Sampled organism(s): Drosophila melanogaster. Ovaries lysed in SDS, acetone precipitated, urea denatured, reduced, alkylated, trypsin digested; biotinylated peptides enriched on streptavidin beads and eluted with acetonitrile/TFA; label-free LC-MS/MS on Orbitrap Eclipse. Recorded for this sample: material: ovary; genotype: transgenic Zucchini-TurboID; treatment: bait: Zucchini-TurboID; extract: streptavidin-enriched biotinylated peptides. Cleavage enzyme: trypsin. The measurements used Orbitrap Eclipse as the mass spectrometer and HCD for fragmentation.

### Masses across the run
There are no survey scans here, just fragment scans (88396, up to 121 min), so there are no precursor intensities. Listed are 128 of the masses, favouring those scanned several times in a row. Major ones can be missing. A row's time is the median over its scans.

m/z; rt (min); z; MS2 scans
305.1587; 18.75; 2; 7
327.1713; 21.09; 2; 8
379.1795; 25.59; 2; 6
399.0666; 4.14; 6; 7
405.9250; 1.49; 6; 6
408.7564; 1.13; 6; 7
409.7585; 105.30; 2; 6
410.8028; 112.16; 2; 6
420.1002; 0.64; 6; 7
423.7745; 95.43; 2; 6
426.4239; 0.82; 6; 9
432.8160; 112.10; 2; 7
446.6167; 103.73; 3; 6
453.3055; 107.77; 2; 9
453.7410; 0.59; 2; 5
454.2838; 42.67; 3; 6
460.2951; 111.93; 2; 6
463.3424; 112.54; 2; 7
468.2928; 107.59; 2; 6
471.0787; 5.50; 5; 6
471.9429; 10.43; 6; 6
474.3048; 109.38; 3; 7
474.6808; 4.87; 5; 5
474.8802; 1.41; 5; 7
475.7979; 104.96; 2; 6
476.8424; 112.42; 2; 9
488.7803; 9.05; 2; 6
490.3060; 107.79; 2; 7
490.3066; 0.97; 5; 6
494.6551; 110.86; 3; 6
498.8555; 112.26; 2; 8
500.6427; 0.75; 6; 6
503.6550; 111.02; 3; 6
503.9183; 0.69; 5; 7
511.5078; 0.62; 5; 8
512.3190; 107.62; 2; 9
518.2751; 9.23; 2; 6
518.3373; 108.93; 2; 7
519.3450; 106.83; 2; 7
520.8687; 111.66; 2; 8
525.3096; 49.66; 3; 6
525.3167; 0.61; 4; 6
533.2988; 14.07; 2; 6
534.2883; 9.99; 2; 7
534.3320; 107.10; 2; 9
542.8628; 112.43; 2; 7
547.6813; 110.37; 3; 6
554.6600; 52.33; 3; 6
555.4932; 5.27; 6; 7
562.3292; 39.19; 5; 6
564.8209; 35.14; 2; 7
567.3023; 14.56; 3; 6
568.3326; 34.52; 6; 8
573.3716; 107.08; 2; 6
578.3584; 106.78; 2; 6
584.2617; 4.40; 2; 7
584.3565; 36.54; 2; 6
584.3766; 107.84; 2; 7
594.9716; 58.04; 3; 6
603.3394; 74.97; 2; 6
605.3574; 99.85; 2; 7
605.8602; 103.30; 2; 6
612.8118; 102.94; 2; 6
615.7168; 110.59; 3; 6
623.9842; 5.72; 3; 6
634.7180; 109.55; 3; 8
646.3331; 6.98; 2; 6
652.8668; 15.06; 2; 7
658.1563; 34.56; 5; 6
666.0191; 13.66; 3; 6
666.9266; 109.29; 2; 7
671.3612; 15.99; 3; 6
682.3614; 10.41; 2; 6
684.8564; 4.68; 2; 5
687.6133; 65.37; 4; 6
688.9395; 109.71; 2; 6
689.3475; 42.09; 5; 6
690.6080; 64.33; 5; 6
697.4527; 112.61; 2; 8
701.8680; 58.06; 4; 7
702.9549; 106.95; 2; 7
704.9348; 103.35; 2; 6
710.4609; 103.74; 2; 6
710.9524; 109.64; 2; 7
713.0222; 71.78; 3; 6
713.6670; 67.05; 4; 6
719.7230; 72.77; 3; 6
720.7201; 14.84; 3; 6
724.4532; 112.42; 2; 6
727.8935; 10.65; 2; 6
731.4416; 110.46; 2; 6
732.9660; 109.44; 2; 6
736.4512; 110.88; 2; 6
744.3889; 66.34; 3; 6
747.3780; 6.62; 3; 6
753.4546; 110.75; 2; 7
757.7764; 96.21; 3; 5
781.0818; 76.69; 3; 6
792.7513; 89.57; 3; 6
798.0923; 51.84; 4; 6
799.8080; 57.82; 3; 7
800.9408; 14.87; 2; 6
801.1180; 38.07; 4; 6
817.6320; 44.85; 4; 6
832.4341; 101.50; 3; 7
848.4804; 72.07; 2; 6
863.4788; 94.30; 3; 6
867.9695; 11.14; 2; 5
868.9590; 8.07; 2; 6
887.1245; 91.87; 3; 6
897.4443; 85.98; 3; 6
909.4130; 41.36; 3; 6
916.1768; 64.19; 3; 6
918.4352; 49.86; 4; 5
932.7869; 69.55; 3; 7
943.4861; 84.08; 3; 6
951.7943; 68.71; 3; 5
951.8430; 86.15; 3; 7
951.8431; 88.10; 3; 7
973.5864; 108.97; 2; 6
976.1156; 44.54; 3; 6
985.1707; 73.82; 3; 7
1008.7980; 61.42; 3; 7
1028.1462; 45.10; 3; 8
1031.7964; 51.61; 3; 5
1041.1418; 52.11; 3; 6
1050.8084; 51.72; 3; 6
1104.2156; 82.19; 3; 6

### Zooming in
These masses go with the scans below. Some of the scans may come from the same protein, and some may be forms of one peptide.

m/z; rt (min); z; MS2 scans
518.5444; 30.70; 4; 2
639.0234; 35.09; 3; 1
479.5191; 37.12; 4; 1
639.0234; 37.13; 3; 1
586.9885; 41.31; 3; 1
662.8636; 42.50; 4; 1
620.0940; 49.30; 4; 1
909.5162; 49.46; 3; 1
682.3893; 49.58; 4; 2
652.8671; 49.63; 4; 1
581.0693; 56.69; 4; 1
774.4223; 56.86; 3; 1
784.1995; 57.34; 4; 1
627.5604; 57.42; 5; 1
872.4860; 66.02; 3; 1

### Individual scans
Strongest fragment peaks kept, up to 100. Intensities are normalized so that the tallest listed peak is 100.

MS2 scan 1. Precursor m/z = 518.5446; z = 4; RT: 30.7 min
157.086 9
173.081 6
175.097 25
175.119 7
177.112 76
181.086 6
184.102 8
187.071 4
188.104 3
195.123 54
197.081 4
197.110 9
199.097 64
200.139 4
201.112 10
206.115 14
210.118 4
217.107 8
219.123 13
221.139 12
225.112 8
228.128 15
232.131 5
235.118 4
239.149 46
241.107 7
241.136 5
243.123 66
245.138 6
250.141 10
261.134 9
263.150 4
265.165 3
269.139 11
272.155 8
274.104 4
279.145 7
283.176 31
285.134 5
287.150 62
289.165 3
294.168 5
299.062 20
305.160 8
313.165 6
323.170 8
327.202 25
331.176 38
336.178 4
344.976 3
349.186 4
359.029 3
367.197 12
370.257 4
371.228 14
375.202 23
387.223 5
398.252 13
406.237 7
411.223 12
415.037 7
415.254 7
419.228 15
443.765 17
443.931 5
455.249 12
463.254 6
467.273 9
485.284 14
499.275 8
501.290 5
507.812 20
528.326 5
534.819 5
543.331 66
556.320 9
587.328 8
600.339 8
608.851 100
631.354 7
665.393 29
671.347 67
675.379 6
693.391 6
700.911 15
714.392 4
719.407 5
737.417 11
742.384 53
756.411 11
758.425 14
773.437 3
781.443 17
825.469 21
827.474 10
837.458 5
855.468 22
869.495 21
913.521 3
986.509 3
Best hit: RAGISADALMAKISIQNRR (confidence 99%)
Source protein: Probable 26S proteasome non-ATPase regulatory subunit 3 (Rpn3, P25161)
Marked peaks: 608.851 y(10)++, 671.347 b(7)+, 543.331 y(9)++, 742.384 b(8)+, 665.393 y(11)++, 855.468 b(9)+, 869.495 y(7)-NH3+, 507.812 y(8)++, 443.765 y(7)++, 700.911 y(12)++, 419.228 b(9)-H2O++, 485.284 b(5)+, 758.425 y(13)++, 398.252 b(4)+, 756.411 y(6)-NH3+, 827.474 a(9)+, 556.320 b(6)+, 467.273 b(5)-H2O+, 600.339 y(10)-NH3++, 175.119 y(1)+, 406.237 y(10)+++, 387.223 y(6)++, 534.819 y(9)-NH3++, 443.931 y(11)+++, 837.458 y(15)++, 528.326 a(6)+, 370.257 a(4)+, 336.178 b(7)++, 714.392 a(8)+, 274.104 int SAD, 773.437 y(6)+, 986.509 b(10)+

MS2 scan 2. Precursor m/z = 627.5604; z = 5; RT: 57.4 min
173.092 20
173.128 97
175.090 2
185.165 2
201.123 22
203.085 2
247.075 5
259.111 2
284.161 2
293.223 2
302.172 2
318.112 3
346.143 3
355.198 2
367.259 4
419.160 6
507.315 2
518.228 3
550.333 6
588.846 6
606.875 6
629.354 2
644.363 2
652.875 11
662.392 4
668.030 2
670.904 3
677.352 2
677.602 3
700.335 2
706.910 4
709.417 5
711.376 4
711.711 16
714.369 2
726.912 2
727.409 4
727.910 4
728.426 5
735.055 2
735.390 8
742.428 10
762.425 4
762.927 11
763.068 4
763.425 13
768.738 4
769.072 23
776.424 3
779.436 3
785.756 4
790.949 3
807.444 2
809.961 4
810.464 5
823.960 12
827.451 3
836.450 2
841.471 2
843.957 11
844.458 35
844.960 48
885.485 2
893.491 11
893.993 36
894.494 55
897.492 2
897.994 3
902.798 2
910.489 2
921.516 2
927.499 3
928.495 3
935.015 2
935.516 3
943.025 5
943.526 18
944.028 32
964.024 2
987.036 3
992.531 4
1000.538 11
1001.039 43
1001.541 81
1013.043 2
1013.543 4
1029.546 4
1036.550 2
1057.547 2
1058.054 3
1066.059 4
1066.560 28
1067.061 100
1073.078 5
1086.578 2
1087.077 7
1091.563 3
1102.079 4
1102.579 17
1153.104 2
Best hit: VVFRQAGLRQSLGAYFQLTQAVRLGNLK (confidence 60%) / none of these (confidence 40%)
Source protein: Probable 26S proteasome non-ATPase regulatory subunit 3 (Rpn3, P25161), if the peptide is right
Marked peaks: 823.960 b(15)++, 742.428 b(14)++, 606.875 y(11)++, 550.333 y(10)++, 706.910 b(13)++, 662.392 y(12)-NH3++, 670.904 y(12)++, 897.994 b(16)++ iso1, 897.492 b(16)++

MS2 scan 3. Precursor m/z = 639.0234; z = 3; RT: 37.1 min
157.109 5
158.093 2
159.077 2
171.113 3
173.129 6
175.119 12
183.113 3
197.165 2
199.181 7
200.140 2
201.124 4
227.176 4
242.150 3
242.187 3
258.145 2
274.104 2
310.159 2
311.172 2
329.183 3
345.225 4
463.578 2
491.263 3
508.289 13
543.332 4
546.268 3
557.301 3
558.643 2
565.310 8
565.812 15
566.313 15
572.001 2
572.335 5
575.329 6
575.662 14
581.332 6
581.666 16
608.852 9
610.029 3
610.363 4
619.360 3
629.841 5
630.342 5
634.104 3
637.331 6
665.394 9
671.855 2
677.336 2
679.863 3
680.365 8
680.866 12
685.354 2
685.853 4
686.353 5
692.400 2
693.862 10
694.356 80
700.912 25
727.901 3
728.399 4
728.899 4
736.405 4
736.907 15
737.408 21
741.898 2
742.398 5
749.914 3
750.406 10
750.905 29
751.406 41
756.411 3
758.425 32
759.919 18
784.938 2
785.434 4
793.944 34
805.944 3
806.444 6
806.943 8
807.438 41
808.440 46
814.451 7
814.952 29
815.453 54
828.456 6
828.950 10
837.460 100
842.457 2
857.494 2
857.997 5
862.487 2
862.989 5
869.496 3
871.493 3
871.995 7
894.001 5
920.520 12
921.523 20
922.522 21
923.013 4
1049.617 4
Compared with scan 1, the neutral mass is about 156.10 Da lighter. The peaks in common include scan 1's y(1)+, y(9)++, y(10)++, y(11)++, y(12)++, y(13)++ and y(15)++. Moved by the same mass: that scan's b(4)+ to 242.150 (b(3)+ here), b(5)+ to 329.183 (b(4)+ here).
Best hit: AGISADALMAKISIQNRR (confidence 99%)
Source protein: Probable 26S proteasome non-ATPase regulatory subunit 3 (Rpn3, P25161)
Marked peaks: 837.460 y(15)++, 793.944 y(14)++, 758.425 y(13)++, 700.912 y(12)++, 175.119 y(1)+, 828.950 y(15)-NH3++, 665.394 y(11)++, 608.852 y(10)++, 828.456 y(15)-H2O++, 157.109 y(1)-H2O+, 894.001 y(16)++, 785.434 y(14)-NH3++, 543.332 y(9)++, 749.914 y(13)-NH3++, 242.150 b(3)+, 329.183 b(4)+, 756.411 y(6)-NH3+, 869.496 y(7)-NH3+, 258.145 int GIS, 158.093 y(1)-NH3+, 784.938 y(14)-H2O++, 558.643 y(15)+++, 692.400 y(12)-NH3++, 311.172 b(4)-H2O+, 274.104 int SAD
Likely interfering peptide: RPYEKARLDQELKIIGEYGLR [z=4] - 345.225 y(3)+, 508.289 y(4)+, 546.268 b(4)+, 637.331 y(5)+, 694.356 y(6)+, 807.438 y(7)+, 920.520 y(8)+

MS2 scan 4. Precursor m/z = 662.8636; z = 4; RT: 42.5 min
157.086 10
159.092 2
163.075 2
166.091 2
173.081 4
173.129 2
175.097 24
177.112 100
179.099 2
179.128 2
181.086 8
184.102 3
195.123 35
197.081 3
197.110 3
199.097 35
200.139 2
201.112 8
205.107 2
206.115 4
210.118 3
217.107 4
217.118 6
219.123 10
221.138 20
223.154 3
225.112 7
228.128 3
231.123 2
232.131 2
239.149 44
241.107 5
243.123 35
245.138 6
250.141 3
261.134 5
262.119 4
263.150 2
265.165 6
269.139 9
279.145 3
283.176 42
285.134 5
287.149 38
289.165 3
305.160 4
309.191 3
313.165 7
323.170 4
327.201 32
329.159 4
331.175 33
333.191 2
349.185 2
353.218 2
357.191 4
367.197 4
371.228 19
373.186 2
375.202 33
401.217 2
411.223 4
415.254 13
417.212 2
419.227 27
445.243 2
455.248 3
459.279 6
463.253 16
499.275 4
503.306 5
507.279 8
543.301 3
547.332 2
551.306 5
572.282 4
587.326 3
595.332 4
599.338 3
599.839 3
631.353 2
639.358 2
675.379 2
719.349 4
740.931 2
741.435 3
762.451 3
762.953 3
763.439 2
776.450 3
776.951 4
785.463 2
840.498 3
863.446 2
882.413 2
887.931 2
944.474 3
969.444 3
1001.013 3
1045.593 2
Best hit: ISIQNRRTLDLIGAKSYFYFSR (confidence 90%)
Source protein: Probable 26S proteasome non-ATPase regulatory subunit 3 (Rpn3, P25161)
Marked peaks: 719.349 y(5)+, 572.282 y(4)+, 776.951 b(14)++ iso1, 969.444 y(7)+, 599.839 b(10)++ iso1, 776.450 b(14)++, 741.435 b(13)++ iso1, 599.338 b(10)++, 840.498 b(15)++, 882.413 y(6)+, 173.129 a(2)+, 740.931 b(13)++

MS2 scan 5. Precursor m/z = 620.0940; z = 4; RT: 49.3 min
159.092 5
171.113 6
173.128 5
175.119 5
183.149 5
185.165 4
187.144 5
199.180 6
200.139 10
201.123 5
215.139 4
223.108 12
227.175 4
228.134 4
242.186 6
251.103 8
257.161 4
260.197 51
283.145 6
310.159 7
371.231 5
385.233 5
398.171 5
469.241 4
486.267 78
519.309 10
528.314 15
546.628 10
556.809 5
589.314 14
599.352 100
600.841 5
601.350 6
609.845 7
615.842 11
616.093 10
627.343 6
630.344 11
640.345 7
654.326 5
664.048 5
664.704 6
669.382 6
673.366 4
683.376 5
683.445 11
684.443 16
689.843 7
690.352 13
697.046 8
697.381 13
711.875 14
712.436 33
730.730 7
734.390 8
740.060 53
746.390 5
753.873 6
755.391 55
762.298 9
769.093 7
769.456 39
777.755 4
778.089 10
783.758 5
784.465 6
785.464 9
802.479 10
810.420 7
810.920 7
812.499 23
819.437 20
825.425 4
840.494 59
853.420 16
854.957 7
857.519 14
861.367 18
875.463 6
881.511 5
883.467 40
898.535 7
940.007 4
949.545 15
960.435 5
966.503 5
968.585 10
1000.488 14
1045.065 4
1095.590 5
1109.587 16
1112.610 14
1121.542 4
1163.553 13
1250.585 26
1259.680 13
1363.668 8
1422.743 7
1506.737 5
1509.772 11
Best hit: RTLDLIGAKSYFYFSRVAELK (confidence 99%)
Source protein: Probable 26S proteasome non-ATPase regulatory subunit 3 (Rpn3, P25161)
Marked peaks: 599.352 b(5)+, 486.267 b(4)+, 840.494 b(8)+, 755.391 y(12)++, 740.060 b(19)+++, 260.197 y(2)+, 883.467 y(15)++, 769.456 b(7)+, 712.436 b(6)+, 812.499 a(8)+, 819.437 y(13)++, 1109.587 b(19)++, 684.443 a(6)+, 949.545 y(8)+, 528.314 b(10)++, 1112.610 y(9)+, 589.314 y(15)+++, 711.875 y(11)++, 1259.680 y(10)+, 697.381 b(18)+++ iso1, 223.108 int SY-CO, 1509.772 y(12)+, 615.842 parent-NH3++++, 630.344 y(10)++, 519.309 b(10)-H2O++, 778.089 b(20)+++ iso1, 616.093 parent-NH3++++ iso1, 968.585 b(9)+, 200.139 int AK, 802.479 y(7)+, 546.628 y(13)+++, 697.046 b(18)+++, 251.103 int SY, 810.920 y(13)-NH3++, 854.957 y(14)++, 609.845 b(11)++, 1422.743 y(11)+, 640.345 b(16)+++, 664.704 y(17)+++, 784.465 y(7)-H2O+, 242.186 y(2)-H2O+, 199.180 int LI-CO, 171.113 int IG, 398.171 int SYF, 746.390 y(12)-H2O++, 683.376 b(12)++, 385.233 b(7)++, 187.144 int TL-CO, 600.841 b(11)-H2O++, 556.809 y(9)++, 371.231 y(3)-H2O+, 1095.590 y(9)-NH3+, 673.366 b(17)+++, 215.139 int TL, 1045.065 b(18)++, 940.007 y(16)++, 777.755 b(20)+++, 227.175 int LI, 257.161 int GAK, 469.241 b(4)-NH3+

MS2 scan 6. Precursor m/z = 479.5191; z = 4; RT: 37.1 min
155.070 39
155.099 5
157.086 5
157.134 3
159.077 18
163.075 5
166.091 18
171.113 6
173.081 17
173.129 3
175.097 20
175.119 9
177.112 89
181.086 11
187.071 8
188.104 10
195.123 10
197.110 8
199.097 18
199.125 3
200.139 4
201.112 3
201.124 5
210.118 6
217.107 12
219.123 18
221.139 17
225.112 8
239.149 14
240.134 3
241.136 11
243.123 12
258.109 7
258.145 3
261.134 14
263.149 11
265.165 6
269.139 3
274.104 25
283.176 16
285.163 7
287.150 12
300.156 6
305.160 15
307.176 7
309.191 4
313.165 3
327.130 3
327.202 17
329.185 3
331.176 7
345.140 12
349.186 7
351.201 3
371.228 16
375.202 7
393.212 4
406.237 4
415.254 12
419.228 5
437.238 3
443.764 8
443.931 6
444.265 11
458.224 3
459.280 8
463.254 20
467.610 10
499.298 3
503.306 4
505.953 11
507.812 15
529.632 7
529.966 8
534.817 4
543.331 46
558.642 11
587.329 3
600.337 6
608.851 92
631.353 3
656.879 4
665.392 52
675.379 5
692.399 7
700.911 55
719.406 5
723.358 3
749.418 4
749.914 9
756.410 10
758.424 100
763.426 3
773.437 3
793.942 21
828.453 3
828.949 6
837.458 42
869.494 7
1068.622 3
The same neutral mass as scan 3, at another charge and at about the same time. The peaks in common include that scan's y(9)++, y(10)++, y(11)++, y(12)++, y(13)++, y(14)++, y(15)++ and y(15)+++.
Best hit: AGISADALMAKISIQNRR (confidence 99%)
Source protein: Probable 26S proteasome non-ATPase regulatory subunit 3 (Rpn3, P25161)
Marked peaks: 758.424 y(13)++, 608.851 y(10)++, 700.911 y(12)++, 665.392 y(11)++, 543.331 y(9)++, 837.458 y(15)++, 274.104 int SAD, 793.942 y(14)++, 159.077 int SA, 507.812 y(8)++, 345.140 int SADA, 444.265 int LMAK, 505.953 y(13)+++, 558.642 y(15)+++, 756.410 y(6)-NH3+, 467.610 y(12)+++, 749.914 y(13)-NH3++, 175.119 y(1)+, 443.764 y(7)++, 529.966 y(14)+++ iso1, 187.071 int AD, 529.632 y(14)+++, 258.109 int ADA, 869.494 y(7)-NH3+, 692.399 y(12)-NH3++, 828.949 y(15)-NH3++, 443.931 y(11)+++, 300.156 int DAL, 600.337 y(10)-NH3++, 171.113 int GI, 201.124 int IS, 200.139 int AK, 749.418 y(13)-H2O++, 406.237 y(10)+++, 656.879 y(11)-NH3++, 534.817 y(9)-NH3++, 258.145 int GIS, 173.129 int IS-CO, 499.298 y(8)-NH3++, 240.134 int GIS-H2O, 773.437 y(6)+, 1068.622 y(9)-NH3+, 828.453 y(15)-H2O++, 329.185 b(4)+

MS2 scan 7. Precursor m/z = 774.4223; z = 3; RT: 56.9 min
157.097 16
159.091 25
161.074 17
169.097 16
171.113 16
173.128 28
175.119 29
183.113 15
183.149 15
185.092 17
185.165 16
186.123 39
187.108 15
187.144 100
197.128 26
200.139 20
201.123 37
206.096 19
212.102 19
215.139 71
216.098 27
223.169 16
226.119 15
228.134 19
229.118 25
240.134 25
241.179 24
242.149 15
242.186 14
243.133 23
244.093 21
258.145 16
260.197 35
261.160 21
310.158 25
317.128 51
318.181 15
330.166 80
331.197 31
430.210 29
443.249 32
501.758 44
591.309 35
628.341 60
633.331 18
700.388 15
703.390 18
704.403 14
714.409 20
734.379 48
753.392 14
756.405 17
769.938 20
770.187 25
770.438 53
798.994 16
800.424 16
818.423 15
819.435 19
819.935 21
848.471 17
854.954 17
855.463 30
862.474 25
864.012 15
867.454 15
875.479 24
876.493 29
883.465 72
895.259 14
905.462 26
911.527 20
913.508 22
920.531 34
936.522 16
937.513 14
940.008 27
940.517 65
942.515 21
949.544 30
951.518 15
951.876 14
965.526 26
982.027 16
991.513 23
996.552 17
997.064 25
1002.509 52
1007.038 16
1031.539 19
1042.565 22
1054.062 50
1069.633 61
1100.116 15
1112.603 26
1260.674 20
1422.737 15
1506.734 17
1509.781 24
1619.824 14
Relative to scan 5, the neutral mass is about 156.10 Da lighter. Recurring here: that scan's y(8)+, y(9)+, y(11)+, y(12)+, y(13)++, y(14)++, y(15)++ and y(16)++. Shifted by that mass, divided by the ion's charge: scan 5's b(4)+ to 330.166 (b(3)+ here), b(5)+ to 443.249 (b(4)+ here), b(19)++ to 1031.539 (b(18)++ here).
Best hit: TLDLIGAKSYFYFSRVAELK (confidence 99%)
Source protein: Probable 26S proteasome non-ATPase regulatory subunit 3 (Rpn3, P25161)
Marked peaks: 187.144 a(2)+, 330.166 b(3)+, 883.465 y(15)++, 215.139 b(2)+, 1054.062 y(18)++, 260.197 y(2)+, 443.249 b(4)+, 949.544 y(8)+, 855.463 y(14)++ iso1, 940.008 y(16)++, 1112.603 y(9)+, 197.128 b(2)-H2O+, 1509.781 y(12)+, 819.935 y(13)++ iso1, 1031.539 b(18)++, 819.435 y(13)++, 854.954 y(14)++, 996.552 y(17)++, 1422.737 y(11)+, 242.149 int IGA, 242.186 y(2)-H2O+
Likely interfering peptide: VGGKQTDLVALLAARSDLAIIEKTSSANVR [z=4] - 157.097 b(2)+, 175.119 y(1)+, 633.331 y(6)+, 734.379 y(7)+, 862.474 y(8)+, 991.513 y(9)+

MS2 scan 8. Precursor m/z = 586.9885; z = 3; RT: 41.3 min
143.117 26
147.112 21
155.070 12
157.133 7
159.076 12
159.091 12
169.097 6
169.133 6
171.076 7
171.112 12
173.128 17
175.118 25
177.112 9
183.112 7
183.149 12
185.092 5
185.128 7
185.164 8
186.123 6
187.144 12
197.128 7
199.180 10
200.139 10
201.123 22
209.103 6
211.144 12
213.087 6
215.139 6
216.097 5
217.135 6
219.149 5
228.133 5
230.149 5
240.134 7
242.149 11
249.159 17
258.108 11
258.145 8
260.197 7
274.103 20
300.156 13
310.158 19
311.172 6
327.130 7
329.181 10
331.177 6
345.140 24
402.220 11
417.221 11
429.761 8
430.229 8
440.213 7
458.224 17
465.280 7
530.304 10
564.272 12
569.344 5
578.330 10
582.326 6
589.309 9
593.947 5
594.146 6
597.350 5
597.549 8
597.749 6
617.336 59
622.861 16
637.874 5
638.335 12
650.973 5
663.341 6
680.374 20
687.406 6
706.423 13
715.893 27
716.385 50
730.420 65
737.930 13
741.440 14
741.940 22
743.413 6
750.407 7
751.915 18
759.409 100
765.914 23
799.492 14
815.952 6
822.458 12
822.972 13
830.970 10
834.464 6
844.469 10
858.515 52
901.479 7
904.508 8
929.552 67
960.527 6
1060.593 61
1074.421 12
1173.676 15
Compared with scan 6, this peptide measures about 156.10 Da lighter. The peaks in common include that scan's b(4)+ and y(1)+. Moved by the same mass, divided by the ion's charge: scan 6's y(6)+ to 617.336 (y(5)+ here), y(8)++ to 429.761 (y(7)++ here), y(9)++ to 465.280 (y(8)++ here), y(12)++ to 622.861 (y(11)++ here), y(13)++ to 680.374 (y(12)++ here).
Best hit: AGISADALMAKISIQNR (confidence 99%)
Source protein: Probable 26S proteasome non-ATPase regulatory subunit 3 (Rpn3, P25161)
Marked peaks: 759.409 y(14)++, 929.552 y(8)+, 730.420 y(6)+, 1060.593 y(9)+, 617.336 y(5)+, 858.515 y(7)+, 715.893 y(13)++, 143.117 int GI-CO, 175.118 y(1)+, 345.140 int SADA, 201.123 int IS, 274.103 int SAD, 680.374 y(12)++, 173.128 int IS-CO, 622.861 y(11)++, 1173.676 y(10)+, 300.156 int DAL, 159.076 int SA, 171.112 int GI, 242.149 b(3)+, 417.221 y(3)+, 258.108 int ADA, 530.304 y(4)+, 844.469 y(16)++, 329.181 b(4)+, 200.139 int AK, 258.145 int GIS, 429.761 y(7)++, 183.112 int IS-H2O, 465.280 y(8)++, 240.134 int GIS-H2O, 185.128 int AL, 750.407 y(14)-H2O++, 157.133 int AL-CO, 815.952 y(15)++, 311.172 b(4)-H2O+, 331.177 int MAK

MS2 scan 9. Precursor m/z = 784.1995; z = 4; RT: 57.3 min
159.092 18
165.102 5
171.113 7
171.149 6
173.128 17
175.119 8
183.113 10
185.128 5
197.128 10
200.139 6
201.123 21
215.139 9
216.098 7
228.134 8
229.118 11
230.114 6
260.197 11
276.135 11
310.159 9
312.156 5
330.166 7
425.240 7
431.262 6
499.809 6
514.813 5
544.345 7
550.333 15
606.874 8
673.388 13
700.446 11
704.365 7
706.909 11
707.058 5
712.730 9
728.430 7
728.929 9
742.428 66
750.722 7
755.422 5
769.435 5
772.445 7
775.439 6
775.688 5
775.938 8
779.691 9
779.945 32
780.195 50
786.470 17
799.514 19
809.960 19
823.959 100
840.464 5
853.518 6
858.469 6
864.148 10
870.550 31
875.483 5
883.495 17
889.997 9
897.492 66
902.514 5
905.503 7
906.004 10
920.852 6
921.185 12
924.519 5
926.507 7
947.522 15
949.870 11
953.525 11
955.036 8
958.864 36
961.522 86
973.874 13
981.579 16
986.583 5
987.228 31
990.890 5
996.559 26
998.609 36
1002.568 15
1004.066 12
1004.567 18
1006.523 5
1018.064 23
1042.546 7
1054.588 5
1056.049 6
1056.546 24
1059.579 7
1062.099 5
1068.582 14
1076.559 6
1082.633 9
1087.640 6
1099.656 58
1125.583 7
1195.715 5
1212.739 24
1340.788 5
Best hit: VVFRQAGLRQSLGAYFQLTQAVRLGNLK (confidence 99%)
Source protein: Probable 26S proteasome non-ATPase regulatory subunit 3 (Rpn3, P25161)
Marked peaks: 823.959 b(15)++, 961.522 b(17)++, 742.428 b(14)++, 897.492 b(16)++, 1099.656 y(10)+, 780.195 parent-NH3++++ iso1, 998.609 y(9)+, 958.864 b(26)+++, 779.945 parent-NH3++++, 870.550 y(8)+, 996.559 b(27)+++, 1212.739 y(11)+, 1018.064 b(18)++, 201.123 int SL, 799.514 y(7)+, 173.128 int SL-CO, 981.579 y(9)-NH3+, 550.333 y(10)++, 1068.582 b(19)++, 921.185 b(25)+++ iso1, 260.197 y(2)+, 276.135 int FQ, 706.909 b(13)++, 700.446 y(6)+, 864.148 b(23)+++, 183.113 int SL-H2O, 197.128 int LT-H2O, 1082.633 y(10)-NH3+, 712.730 b(19)+++, 215.139 int LT, 779.691 parent-H2O++++, 889.997 y(16)++, 228.134 int NL, 606.874 y(11)++, 544.345 y(5)+, 1059.579 b(19)-H2O++, 216.098 int QS, 171.113 int GL, 200.139 int NL-CO, 171.149 a(2)+, 920.852 b(25)+++, 431.262 y(4)+, 230.114 int TQ, 499.809 y(9)++, 1340.788 y(12)+, 1195.715 y(11)-NH3+
Likely interfering peptide: DITLVAHSKAVETSLLAAAELAK [z=3] - 229.118 b(2)+, 330.166 b(3)+, 673.388 y(7)+, 786.470 y(8)+, 986.583 y(10)+, 1087.640 y(11)+

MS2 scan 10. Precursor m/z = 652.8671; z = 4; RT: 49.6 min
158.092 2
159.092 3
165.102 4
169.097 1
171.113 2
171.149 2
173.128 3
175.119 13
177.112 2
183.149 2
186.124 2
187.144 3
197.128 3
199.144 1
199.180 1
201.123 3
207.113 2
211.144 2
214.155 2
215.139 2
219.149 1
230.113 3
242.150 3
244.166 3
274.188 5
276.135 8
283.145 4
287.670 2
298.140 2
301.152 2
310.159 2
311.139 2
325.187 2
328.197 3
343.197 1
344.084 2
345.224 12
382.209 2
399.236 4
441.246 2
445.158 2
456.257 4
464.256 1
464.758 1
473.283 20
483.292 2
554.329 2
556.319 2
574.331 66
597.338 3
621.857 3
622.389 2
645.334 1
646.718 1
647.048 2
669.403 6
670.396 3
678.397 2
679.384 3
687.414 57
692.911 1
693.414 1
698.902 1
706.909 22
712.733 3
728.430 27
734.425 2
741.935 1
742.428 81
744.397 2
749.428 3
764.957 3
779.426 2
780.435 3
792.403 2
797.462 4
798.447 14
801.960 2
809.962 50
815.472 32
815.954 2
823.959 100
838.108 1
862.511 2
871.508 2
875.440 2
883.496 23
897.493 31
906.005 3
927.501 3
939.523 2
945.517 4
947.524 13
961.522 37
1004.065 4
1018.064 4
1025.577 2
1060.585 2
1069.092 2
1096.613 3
Compared with scan 9, this peptide measures about 525.33 Da lighter. Recurring here: scan 9's b(13)++, b(14)++, b(15)++, b(16)++, b(17)++, b(18)++ and b(19)+++. Moved by the same mass: scan 9's y(6)+ to 175.119 (y(1)+ here), y(7)+ to 274.188 (y(2)+ here), y(8)+ to 345.224 (y(3)+ here), y(9)+ to 473.283 (y(4)+ here), y(10)+ to 574.331 (y(5)+ here).
Best hit: VVFRQAGLRQSLGAYFQLTQAVR (confidence 99%)
Source protein: Probable 26S proteasome non-ATPase regulatory subunit 3 (Rpn3, P25161)
Marked peaks: 823.959 b(15)++, 742.428 b(14)++, 574.331 y(5)+, 687.414 y(6)+, 961.522 b(17)++, 815.472 y(7)+, 897.493 b(16)++, 706.909 b(13)++, 473.283 y(4)+, 798.447 y(7)-NH3+, 175.119 y(1)+, 345.224 y(3)+, 276.135 int FQ, 669.403 y(6)-H2O+, 274.188 y(2)+, 399.236 y(7)-H2O++, 797.462 y(7)-H2O+, 1018.064 b(18)++, 945.517 y(8)-NH3+, 456.257 y(4)-NH3+, 283.145 int YF-CO, 621.857 b(11)++, 173.128 int SL-CO, 197.128 int LT-H2O, 187.144 int LT-CO, 242.150 int QL, 712.733 b(19)+++, 201.123 int SL, 230.113 int TQ, 301.152 int TQA, 325.187 int QLT-H2O, 214.155 int QL-CO, 215.139 int LT, 678.397 b(12)++, 287.670 y(5)++, 158.092 y(1)-NH3+, 871.508 b(8)+, 171.149 a(2)+, 311.139 int YF, 556.319 y(5)-H2O+, 171.113 int GL, 343.197 int QLT, 199.144 b(2)+

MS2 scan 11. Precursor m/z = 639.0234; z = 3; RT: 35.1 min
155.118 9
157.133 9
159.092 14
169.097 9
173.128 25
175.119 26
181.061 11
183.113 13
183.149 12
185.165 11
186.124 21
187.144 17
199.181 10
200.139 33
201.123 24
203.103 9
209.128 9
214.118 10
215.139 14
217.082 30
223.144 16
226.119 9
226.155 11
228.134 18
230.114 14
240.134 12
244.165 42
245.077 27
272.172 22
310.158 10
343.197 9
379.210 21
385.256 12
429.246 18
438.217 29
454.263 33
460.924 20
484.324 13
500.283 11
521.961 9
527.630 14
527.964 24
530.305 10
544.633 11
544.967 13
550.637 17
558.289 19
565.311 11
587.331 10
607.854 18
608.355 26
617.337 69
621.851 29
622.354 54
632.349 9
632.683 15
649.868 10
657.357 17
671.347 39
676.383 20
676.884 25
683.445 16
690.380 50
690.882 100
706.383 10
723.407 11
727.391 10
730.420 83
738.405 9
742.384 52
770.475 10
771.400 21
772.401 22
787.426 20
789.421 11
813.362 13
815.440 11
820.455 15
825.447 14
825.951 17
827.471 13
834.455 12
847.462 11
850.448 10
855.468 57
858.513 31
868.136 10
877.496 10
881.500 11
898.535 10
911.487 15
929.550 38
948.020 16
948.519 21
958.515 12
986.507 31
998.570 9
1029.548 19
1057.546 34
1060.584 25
Compared with scan 1, this peptide measures about 156.10 Da lighter. Shared peaks include scan 1's b(7)+, b(8)+, b(9)+, b(10)+ and y(1)+. Shifted by that mass: that scan's y(6)+ to 617.337 (y(5)+ here).
Best hit: RAGISADALMAKISIQNR (confidence 99%)
Source protein: Probable 26S proteasome non-ATPase regulatory subunit 3 (Rpn3, P25161)
Marked peaks: 730.420 y(6)+, 617.337 y(5)+, 855.468 b(9)+, 742.384 b(8)+, 671.347 b(7)+, 929.550 y(8)+, 1057.546 b(11)+, 858.513 y(7)+, 986.507 b(10)+, 175.119 y(1)+, 1060.584 y(9)+, 1029.548 a(11)+, 827.471 a(9)+, 958.515 a(10)+, 649.868 b(13)++, 530.305 y(4)+
Likely interfering peptide: IAREAGVERFIHLSSLNVEANPK [z=4] - 244.165 y(2)+, 429.246 y(4)+, 558.289 y(5)+, 657.357 y(6)+, 771.400 y(7)+

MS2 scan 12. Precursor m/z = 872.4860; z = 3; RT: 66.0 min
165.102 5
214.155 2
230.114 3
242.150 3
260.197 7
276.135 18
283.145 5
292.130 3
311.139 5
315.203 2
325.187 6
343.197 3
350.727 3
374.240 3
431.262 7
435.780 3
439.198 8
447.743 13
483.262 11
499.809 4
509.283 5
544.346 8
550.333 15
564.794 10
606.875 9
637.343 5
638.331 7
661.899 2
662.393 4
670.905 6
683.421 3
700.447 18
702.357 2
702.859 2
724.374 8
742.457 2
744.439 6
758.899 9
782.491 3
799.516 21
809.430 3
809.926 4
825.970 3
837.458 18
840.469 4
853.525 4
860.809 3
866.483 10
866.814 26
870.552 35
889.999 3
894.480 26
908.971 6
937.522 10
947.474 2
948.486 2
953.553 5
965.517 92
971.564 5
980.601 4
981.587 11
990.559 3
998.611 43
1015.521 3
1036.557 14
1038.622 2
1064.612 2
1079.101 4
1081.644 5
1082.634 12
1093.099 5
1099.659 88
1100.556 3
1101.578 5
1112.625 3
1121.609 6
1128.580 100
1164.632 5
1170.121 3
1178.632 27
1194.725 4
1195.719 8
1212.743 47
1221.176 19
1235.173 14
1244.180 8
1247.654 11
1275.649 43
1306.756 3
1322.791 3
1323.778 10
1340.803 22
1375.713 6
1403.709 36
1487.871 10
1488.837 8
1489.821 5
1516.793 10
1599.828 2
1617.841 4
Against scan 9, the neutral mass is about 518.33 Da lighter. The peaks in common include that scan's y(9)+, y(9)++, y(10)+, y(10)++, y(11)+, y(11)++, y(12)+ and y(16)++. Shifted by that mass, divided by the ion's charge: that scan's b(13)++ to 447.743 (b(9)++ here), b(14)++ to 483.262 (b(10)++ here), b(15)++ to 564.794 (b(11)++ here), b(16)++ to 638.331 (b(12)++ here), b(17)++ to 702.357 (b(13)++ here).
Best hit: [Gln->pyro-Glu]-QAGLRQSLGAYFQLTQAVRLGNLK (confidence 99%)
Source protein: Probable 26S proteasome non-ATPase regulatory subunit 3 (Rpn3, P25161)
Marked peaks: 1128.580 b(11)+, 965.517 b(10)+, 1099.659 y(10)+, 1212.743 y(11)+, 998.611 y(9)+, 1275.649 b(12)+, 1403.709 b(13)+, 870.552 y(8)+, 1178.632 b(22)++, 866.814 parent-NH3+++, 894.480 b(9)+, 1340.803 y(12)+, 799.516 y(7)+, 700.447 y(6)+, 837.458 b(8)+, 276.135 int FQ, 550.333 y(10)++, 1235.173 b(23)++, 1036.557 b(19)++, 447.743 b(9)++, 1082.634 y(10)-NH3+, 1247.654 a(12)+, 483.262 b(10)++, 981.587 y(9)-NH3+, 866.483 parent-H2O+++, 1516.793 b(14)+, 1323.778 y(12)-NH3+, 564.794 b(11)++, 937.522 a(10)+, 1487.871 y(13)+, 606.875 y(11)++, 758.899 b(14)++, 1195.719 y(11)-NH3+, 544.346 y(5)+, 724.374 b(7)+, 439.198 int YFQ, 431.262 y(4)+, 638.331 b(12)++, 260.197 y(2)+, 1121.609 b(21)++, 744.439 y(13)++, 670.905 y(12)++, 1375.713 a(13)+, 908.971 b(17)++, 325.187 int QLT-H2O, 1081.644 y(10)-H2O+, 509.283 b(5)+, 637.343 b(6)+, 311.139 int YF, 283.145 int YF-CO, 1093.099 b(20)++, 1617.841 b(15)+, 499.809 y(9)++, 853.525 y(8)-NH3+, 809.926 b(15)++ iso1, 1194.725 y(11)-H2O+, 662.393 y(12)-NH3++, 242.150 int QL, 809.430 b(15)++, 435.780 y(8)++, 683.421 y(6)-NH3+, 825.970 y(14)++, 374.240 y(3)+, 889.999 y(16)++, 292.130 int GAY, 782.491 y(7)-NH3+, 1170.121 b(22)-NH3++, 350.727 y(6)++, 1322.791 y(12)-H2O+, 230.114 int TQ, 343.197 int QLT, 702.859 b(13)++ iso1, 214.155 int QL-CO, 1599.828 b(15)-H2O+, 702.357 b(13)++, 948.486 b(10)-NH3+, 661.899 y(12)-H2O++

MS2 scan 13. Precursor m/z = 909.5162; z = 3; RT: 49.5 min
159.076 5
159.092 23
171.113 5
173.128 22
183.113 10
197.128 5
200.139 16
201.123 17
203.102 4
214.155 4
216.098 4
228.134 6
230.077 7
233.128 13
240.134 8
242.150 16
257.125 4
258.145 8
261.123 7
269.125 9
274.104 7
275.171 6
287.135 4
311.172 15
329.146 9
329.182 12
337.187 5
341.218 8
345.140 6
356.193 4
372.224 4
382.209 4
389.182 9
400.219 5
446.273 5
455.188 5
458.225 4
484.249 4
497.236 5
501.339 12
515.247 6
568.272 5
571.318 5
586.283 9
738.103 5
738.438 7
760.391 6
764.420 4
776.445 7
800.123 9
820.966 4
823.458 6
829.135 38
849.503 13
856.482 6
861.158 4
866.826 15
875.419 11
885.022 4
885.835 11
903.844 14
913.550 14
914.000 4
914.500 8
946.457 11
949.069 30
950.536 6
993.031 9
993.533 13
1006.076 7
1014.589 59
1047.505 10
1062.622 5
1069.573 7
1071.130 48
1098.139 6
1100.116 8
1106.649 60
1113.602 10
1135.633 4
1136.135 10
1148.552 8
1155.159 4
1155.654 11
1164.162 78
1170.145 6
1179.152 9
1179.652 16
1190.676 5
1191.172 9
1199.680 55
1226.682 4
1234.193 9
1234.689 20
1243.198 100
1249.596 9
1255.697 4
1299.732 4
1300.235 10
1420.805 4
Relative to scan 3, this peptide measures about 811.48 Da heavier. Shared peaks include scan 3's b(3)+ and b(4)+. Shifted by that mass, divided by the ion's charge: scan 3's y(9)++ to 949.069 (y(17)++ here), y(10)++ to 1014.589 (y(18)++ here), y(11)++ to 1071.130 (y(19)++ here), y(12)++ to 1106.649 (y(20)++ here), y(13)++ to 1164.162 (y(21)++ here).
Best hit: AGISADALMAKISIQNRRTLDLIGAK (confidence 99%)
Source protein: Probable 26S proteasome non-ATPase regulatory subunit 3 (Rpn3, P25161)
Marked peaks: 1243.198 y(23)++, 1164.162 y(21)++, 1106.649 y(20)++, 1014.589 y(18)++, 1199.680 y(22)++, 1071.130 y(19)++, 829.135 y(23)+++, 949.069 y(17)++, 1234.689 y(23)-NH3++, 201.123 y(2)-NH3+, 200.139 y(2)-H2O+, 242.150 b(3)+, 866.826 y(24)+++, 311.172 b(4)-H2O+, 913.550 y(16)++, 903.844 parent-NH3+++, 849.503 y(15)++, 501.339 y(5)+, 329.182 b(4)+, 1155.654 y(21)-NH3++, 885.835 y(25)+++, 1113.602 b(21)++, 1300.235 y(24)++ iso1, 586.283 b(7)+, 1234.193 y(23)-H2O++, 1191.172 y(22)-NH3++, 258.145 y(3)-NH3+, 274.104 int SAD, 1006.076 y(18)-NH3++, 515.247 b(6)+, 345.140 int SADA, 1098.139 y(20)-NH3++, 1170.145 b(22)++, 275.171 y(3)+, 497.236 b(6)-H2O+, 400.219 b(5)+, 171.113 int GI, 159.076 int SA, 568.272 b(7)-H2O+, 1062.622 y(19)-NH3++, 1190.676 y(22)-H2O++, 372.224 a(5)+, 1299.732 y(24)++, 214.155 a(3)+, 1226.682 b(23)++, 382.209 b(5)-H2O+, 1155.159 y(21)-H2O++, 356.193 int IQN

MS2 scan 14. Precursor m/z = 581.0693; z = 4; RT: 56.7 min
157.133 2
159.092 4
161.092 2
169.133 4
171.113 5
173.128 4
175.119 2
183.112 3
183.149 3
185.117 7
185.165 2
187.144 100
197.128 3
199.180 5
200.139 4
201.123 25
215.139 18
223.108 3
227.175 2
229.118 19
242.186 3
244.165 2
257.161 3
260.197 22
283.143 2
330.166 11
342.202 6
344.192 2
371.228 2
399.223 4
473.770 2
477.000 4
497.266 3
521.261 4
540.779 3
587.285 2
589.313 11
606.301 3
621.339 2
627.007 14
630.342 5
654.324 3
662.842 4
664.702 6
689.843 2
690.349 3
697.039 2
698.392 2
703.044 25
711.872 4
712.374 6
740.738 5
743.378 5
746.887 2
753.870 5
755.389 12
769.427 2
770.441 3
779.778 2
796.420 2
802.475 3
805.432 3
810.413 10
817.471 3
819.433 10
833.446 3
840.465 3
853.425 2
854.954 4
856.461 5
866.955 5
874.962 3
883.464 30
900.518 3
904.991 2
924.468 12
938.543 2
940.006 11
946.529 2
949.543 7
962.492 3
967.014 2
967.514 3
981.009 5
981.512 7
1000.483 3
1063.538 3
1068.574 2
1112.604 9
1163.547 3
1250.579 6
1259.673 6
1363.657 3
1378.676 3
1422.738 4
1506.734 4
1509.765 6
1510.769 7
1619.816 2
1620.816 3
Same neutral mass as scan 7, at another charge and at about the same time. The peaks in common include that scan's y(8)+, y(9)+, y(11)+, y(12)+, y(13)++, y(14)++, y(15)++ and y(16)++.
Best hit: TLDLIGAKSYFYFSRVAELK (confidence 99%)
Source protein: Probable 26S proteasome non-ATPase regulatory subunit 3 (Rpn3, P25161)
Marked peaks: 187.144 a(2)+, 883.464 y(15)++, 703.044 y(18)+++, 201.123 int LD-CO, 260.197 y(2)+, 229.118 int LD, 215.139 b(2)+, 627.007 y(16)+++, 755.389 y(12)++, 940.006 y(16)++, 589.313 y(15)+++, 330.166 b(3)+, 819.433 y(13)++, 1112.604 y(9)+, 949.543 y(8)+, 1510.769 y(12)+ iso1, 664.702 y(17)+++, 1509.765 y(12)+, 1259.673 y(10)+, 342.202 int LDL, 712.374 y(11)++ iso1, 199.180 int LI-CO, 740.738 y(19)+++, 171.113 int IG, 630.342 y(10)++, 854.954 y(14)++, 200.139 int AK, 711.872 y(11)++, 399.223 int DLIG, 1422.738 y(11)+, 197.128 b(2)-H2O+, 257.161 int GAK, 242.186 y(2)-H2O+, 802.475 y(7)+, 967.514 b(17)++ iso1, 344.192 int GAKS, 227.175 int LI, 967.014 b(17)++, 371.228 y(3)-H2O+

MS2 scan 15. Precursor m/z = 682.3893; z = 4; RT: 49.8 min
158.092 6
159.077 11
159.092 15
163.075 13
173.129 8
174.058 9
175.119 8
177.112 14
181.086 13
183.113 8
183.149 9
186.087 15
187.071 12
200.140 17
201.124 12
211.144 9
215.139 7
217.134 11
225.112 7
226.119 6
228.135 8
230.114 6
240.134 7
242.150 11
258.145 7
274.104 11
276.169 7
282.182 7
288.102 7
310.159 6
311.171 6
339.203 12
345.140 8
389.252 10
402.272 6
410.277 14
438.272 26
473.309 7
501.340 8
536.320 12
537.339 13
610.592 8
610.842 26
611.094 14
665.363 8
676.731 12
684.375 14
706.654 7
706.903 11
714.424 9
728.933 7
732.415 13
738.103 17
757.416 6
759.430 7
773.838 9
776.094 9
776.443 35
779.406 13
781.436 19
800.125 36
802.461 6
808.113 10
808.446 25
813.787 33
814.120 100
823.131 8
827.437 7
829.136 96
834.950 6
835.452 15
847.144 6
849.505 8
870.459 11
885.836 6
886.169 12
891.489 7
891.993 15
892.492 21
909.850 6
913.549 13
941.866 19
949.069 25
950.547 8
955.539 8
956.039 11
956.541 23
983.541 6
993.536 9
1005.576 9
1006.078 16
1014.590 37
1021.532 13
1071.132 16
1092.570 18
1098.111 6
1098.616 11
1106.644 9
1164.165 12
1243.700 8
The same neutral mass as scan 13, at another charge and at about the same time. The peaks in common include that scan's y(16)++, y(17)++, y(18)++, y(19)++, y(20)++, y(21)++, y(23)+++ and y(25)+++.
Best hit: AGISADALMAKISIQNRRTLDLIGAK (confidence 90%)
Source protein: Probable 26S proteasome non-ATPase regulatory subunit 3 (Rpn3, P25161)
Marked peaks: 829.136 y(23)+++, 1014.590 y(18)++, 800.125 y(22)+++, 776.443 y(21)+++, 949.069 y(17)++, 200.140 y(2)-H2O+, 738.103 y(20)+++, 1006.078 y(18)-NH3++, 1071.132 y(19)++, 913.549 y(16)++, 201.124 y(2)-NH3+, 676.731 y(18)+++, 1164.165 y(21)++, 886.169 y(25)+++ iso1, 242.150 b(3)+, 274.104 int SAD, 1005.576 y(18)-H2O++, 1106.644 y(20)++, 714.424 y(19)+++, 345.140 int SADA, 849.505 y(15)++, 501.340 y(5)+, 258.145 y(3)-NH3+, 885.836 y(25)+++, 311.171 b(4)-H2O+

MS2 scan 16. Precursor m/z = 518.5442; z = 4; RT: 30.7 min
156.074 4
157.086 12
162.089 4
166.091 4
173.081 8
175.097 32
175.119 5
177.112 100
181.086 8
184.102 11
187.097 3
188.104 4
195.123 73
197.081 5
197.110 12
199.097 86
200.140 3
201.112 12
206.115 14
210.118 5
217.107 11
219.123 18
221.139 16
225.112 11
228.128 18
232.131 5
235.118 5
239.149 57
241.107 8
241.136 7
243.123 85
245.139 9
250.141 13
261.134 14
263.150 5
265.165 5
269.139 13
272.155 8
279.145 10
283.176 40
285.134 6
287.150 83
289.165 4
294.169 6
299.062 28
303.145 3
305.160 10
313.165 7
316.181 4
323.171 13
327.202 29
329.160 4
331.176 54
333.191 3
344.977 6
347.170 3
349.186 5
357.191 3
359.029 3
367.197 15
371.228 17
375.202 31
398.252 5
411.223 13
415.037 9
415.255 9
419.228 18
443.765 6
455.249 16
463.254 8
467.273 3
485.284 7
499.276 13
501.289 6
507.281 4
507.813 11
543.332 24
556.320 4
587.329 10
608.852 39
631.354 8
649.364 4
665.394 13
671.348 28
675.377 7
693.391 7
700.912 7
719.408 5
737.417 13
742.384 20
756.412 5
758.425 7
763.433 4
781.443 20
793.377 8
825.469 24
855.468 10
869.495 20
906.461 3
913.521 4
Same precursor as scan 1 and at about the same time. Recurring here: that scan's y(1)+, y(7)++, y(8)++, y(9)++, y(10)++, y(11)++, y(12)++ and y(13)++.
Best hit: RAGISADALMAKISIQNRR (confidence 99%)
Source protein: Probable 26S proteasome non-ATPase regulatory subunit 3 (Rpn3, P25161)
Marked peaks: 608.852 y(10)++, 671.348 b(7)+, 543.332 y(9)++, 869.495 y(7)-NH3+, 742.384 b(8)+, 419.228 b(9)-H2O++, 665.394 y(11)++, 507.813 y(8)++, 855.468 b(9)+, 485.284 b(5)+, 700.912 y(12)++, 758.425 y(13)++, 443.765 y(7)++, 175.119 y(1)+, 398.252 b(4)+, 756.412 y(6)-NH3+, 556.320 b(6)+, 467.273 b(5)-H2O+

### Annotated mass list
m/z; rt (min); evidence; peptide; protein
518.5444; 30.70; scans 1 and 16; RAGISADALMAKISIQNRR; Rpn3
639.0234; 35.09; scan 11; RAGISADALMAKISIQNR; Rpn3
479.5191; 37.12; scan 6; AGISADALMAKISIQNRR; Rpn3
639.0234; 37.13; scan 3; AGISADALMAKISIQNRR; Rpn3
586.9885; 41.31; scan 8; AGISADALMAKISIQNR; Rpn3
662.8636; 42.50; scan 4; ISIQNRRTLDLIGAKSYFYFSR; Rpn3
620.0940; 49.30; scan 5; RTLDLIGAKSYFYFSRVAELK; Rpn3
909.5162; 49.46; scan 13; AGISADALMAKISIQNRRTLDLIGAK; Rpn3
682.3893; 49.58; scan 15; AGISADALMAKISIQNRRTLDLIGAK; Rpn3
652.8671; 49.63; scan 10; VVFRQAGLRQSLGAYFQLTQAVR; Rpn3
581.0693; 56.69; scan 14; TLDLIGAKSYFYFSRVAELK; Rpn3
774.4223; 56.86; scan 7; TLDLIGAKSYFYFSRVAELK; Rpn3
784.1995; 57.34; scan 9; VVFRQAGLRQSLGAYFQLTQAVRLGNLK; Rpn3
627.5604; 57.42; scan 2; VVFRQAGLRQSLGAYFQLTQAVRLGNLK (uncertain); Rpn3, if the peptide is right
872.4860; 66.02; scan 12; [Gln->pyro-Glu]-QAGLRQSLGAYFQLTQAVRLGNLK; Rpn3

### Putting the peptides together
- Scans 1, 3, 4, 5, 6, 7, 8, 9, 10, 11, 12, 13, 14, 15 and 16: 11 peptides of Probable 26S proteasome non-ATPase regulatory subunit 3 (Rpn3, P25161). These scans cover residues 144-182 and 307-334 of its 494 residues. Scan 2 may belong here too.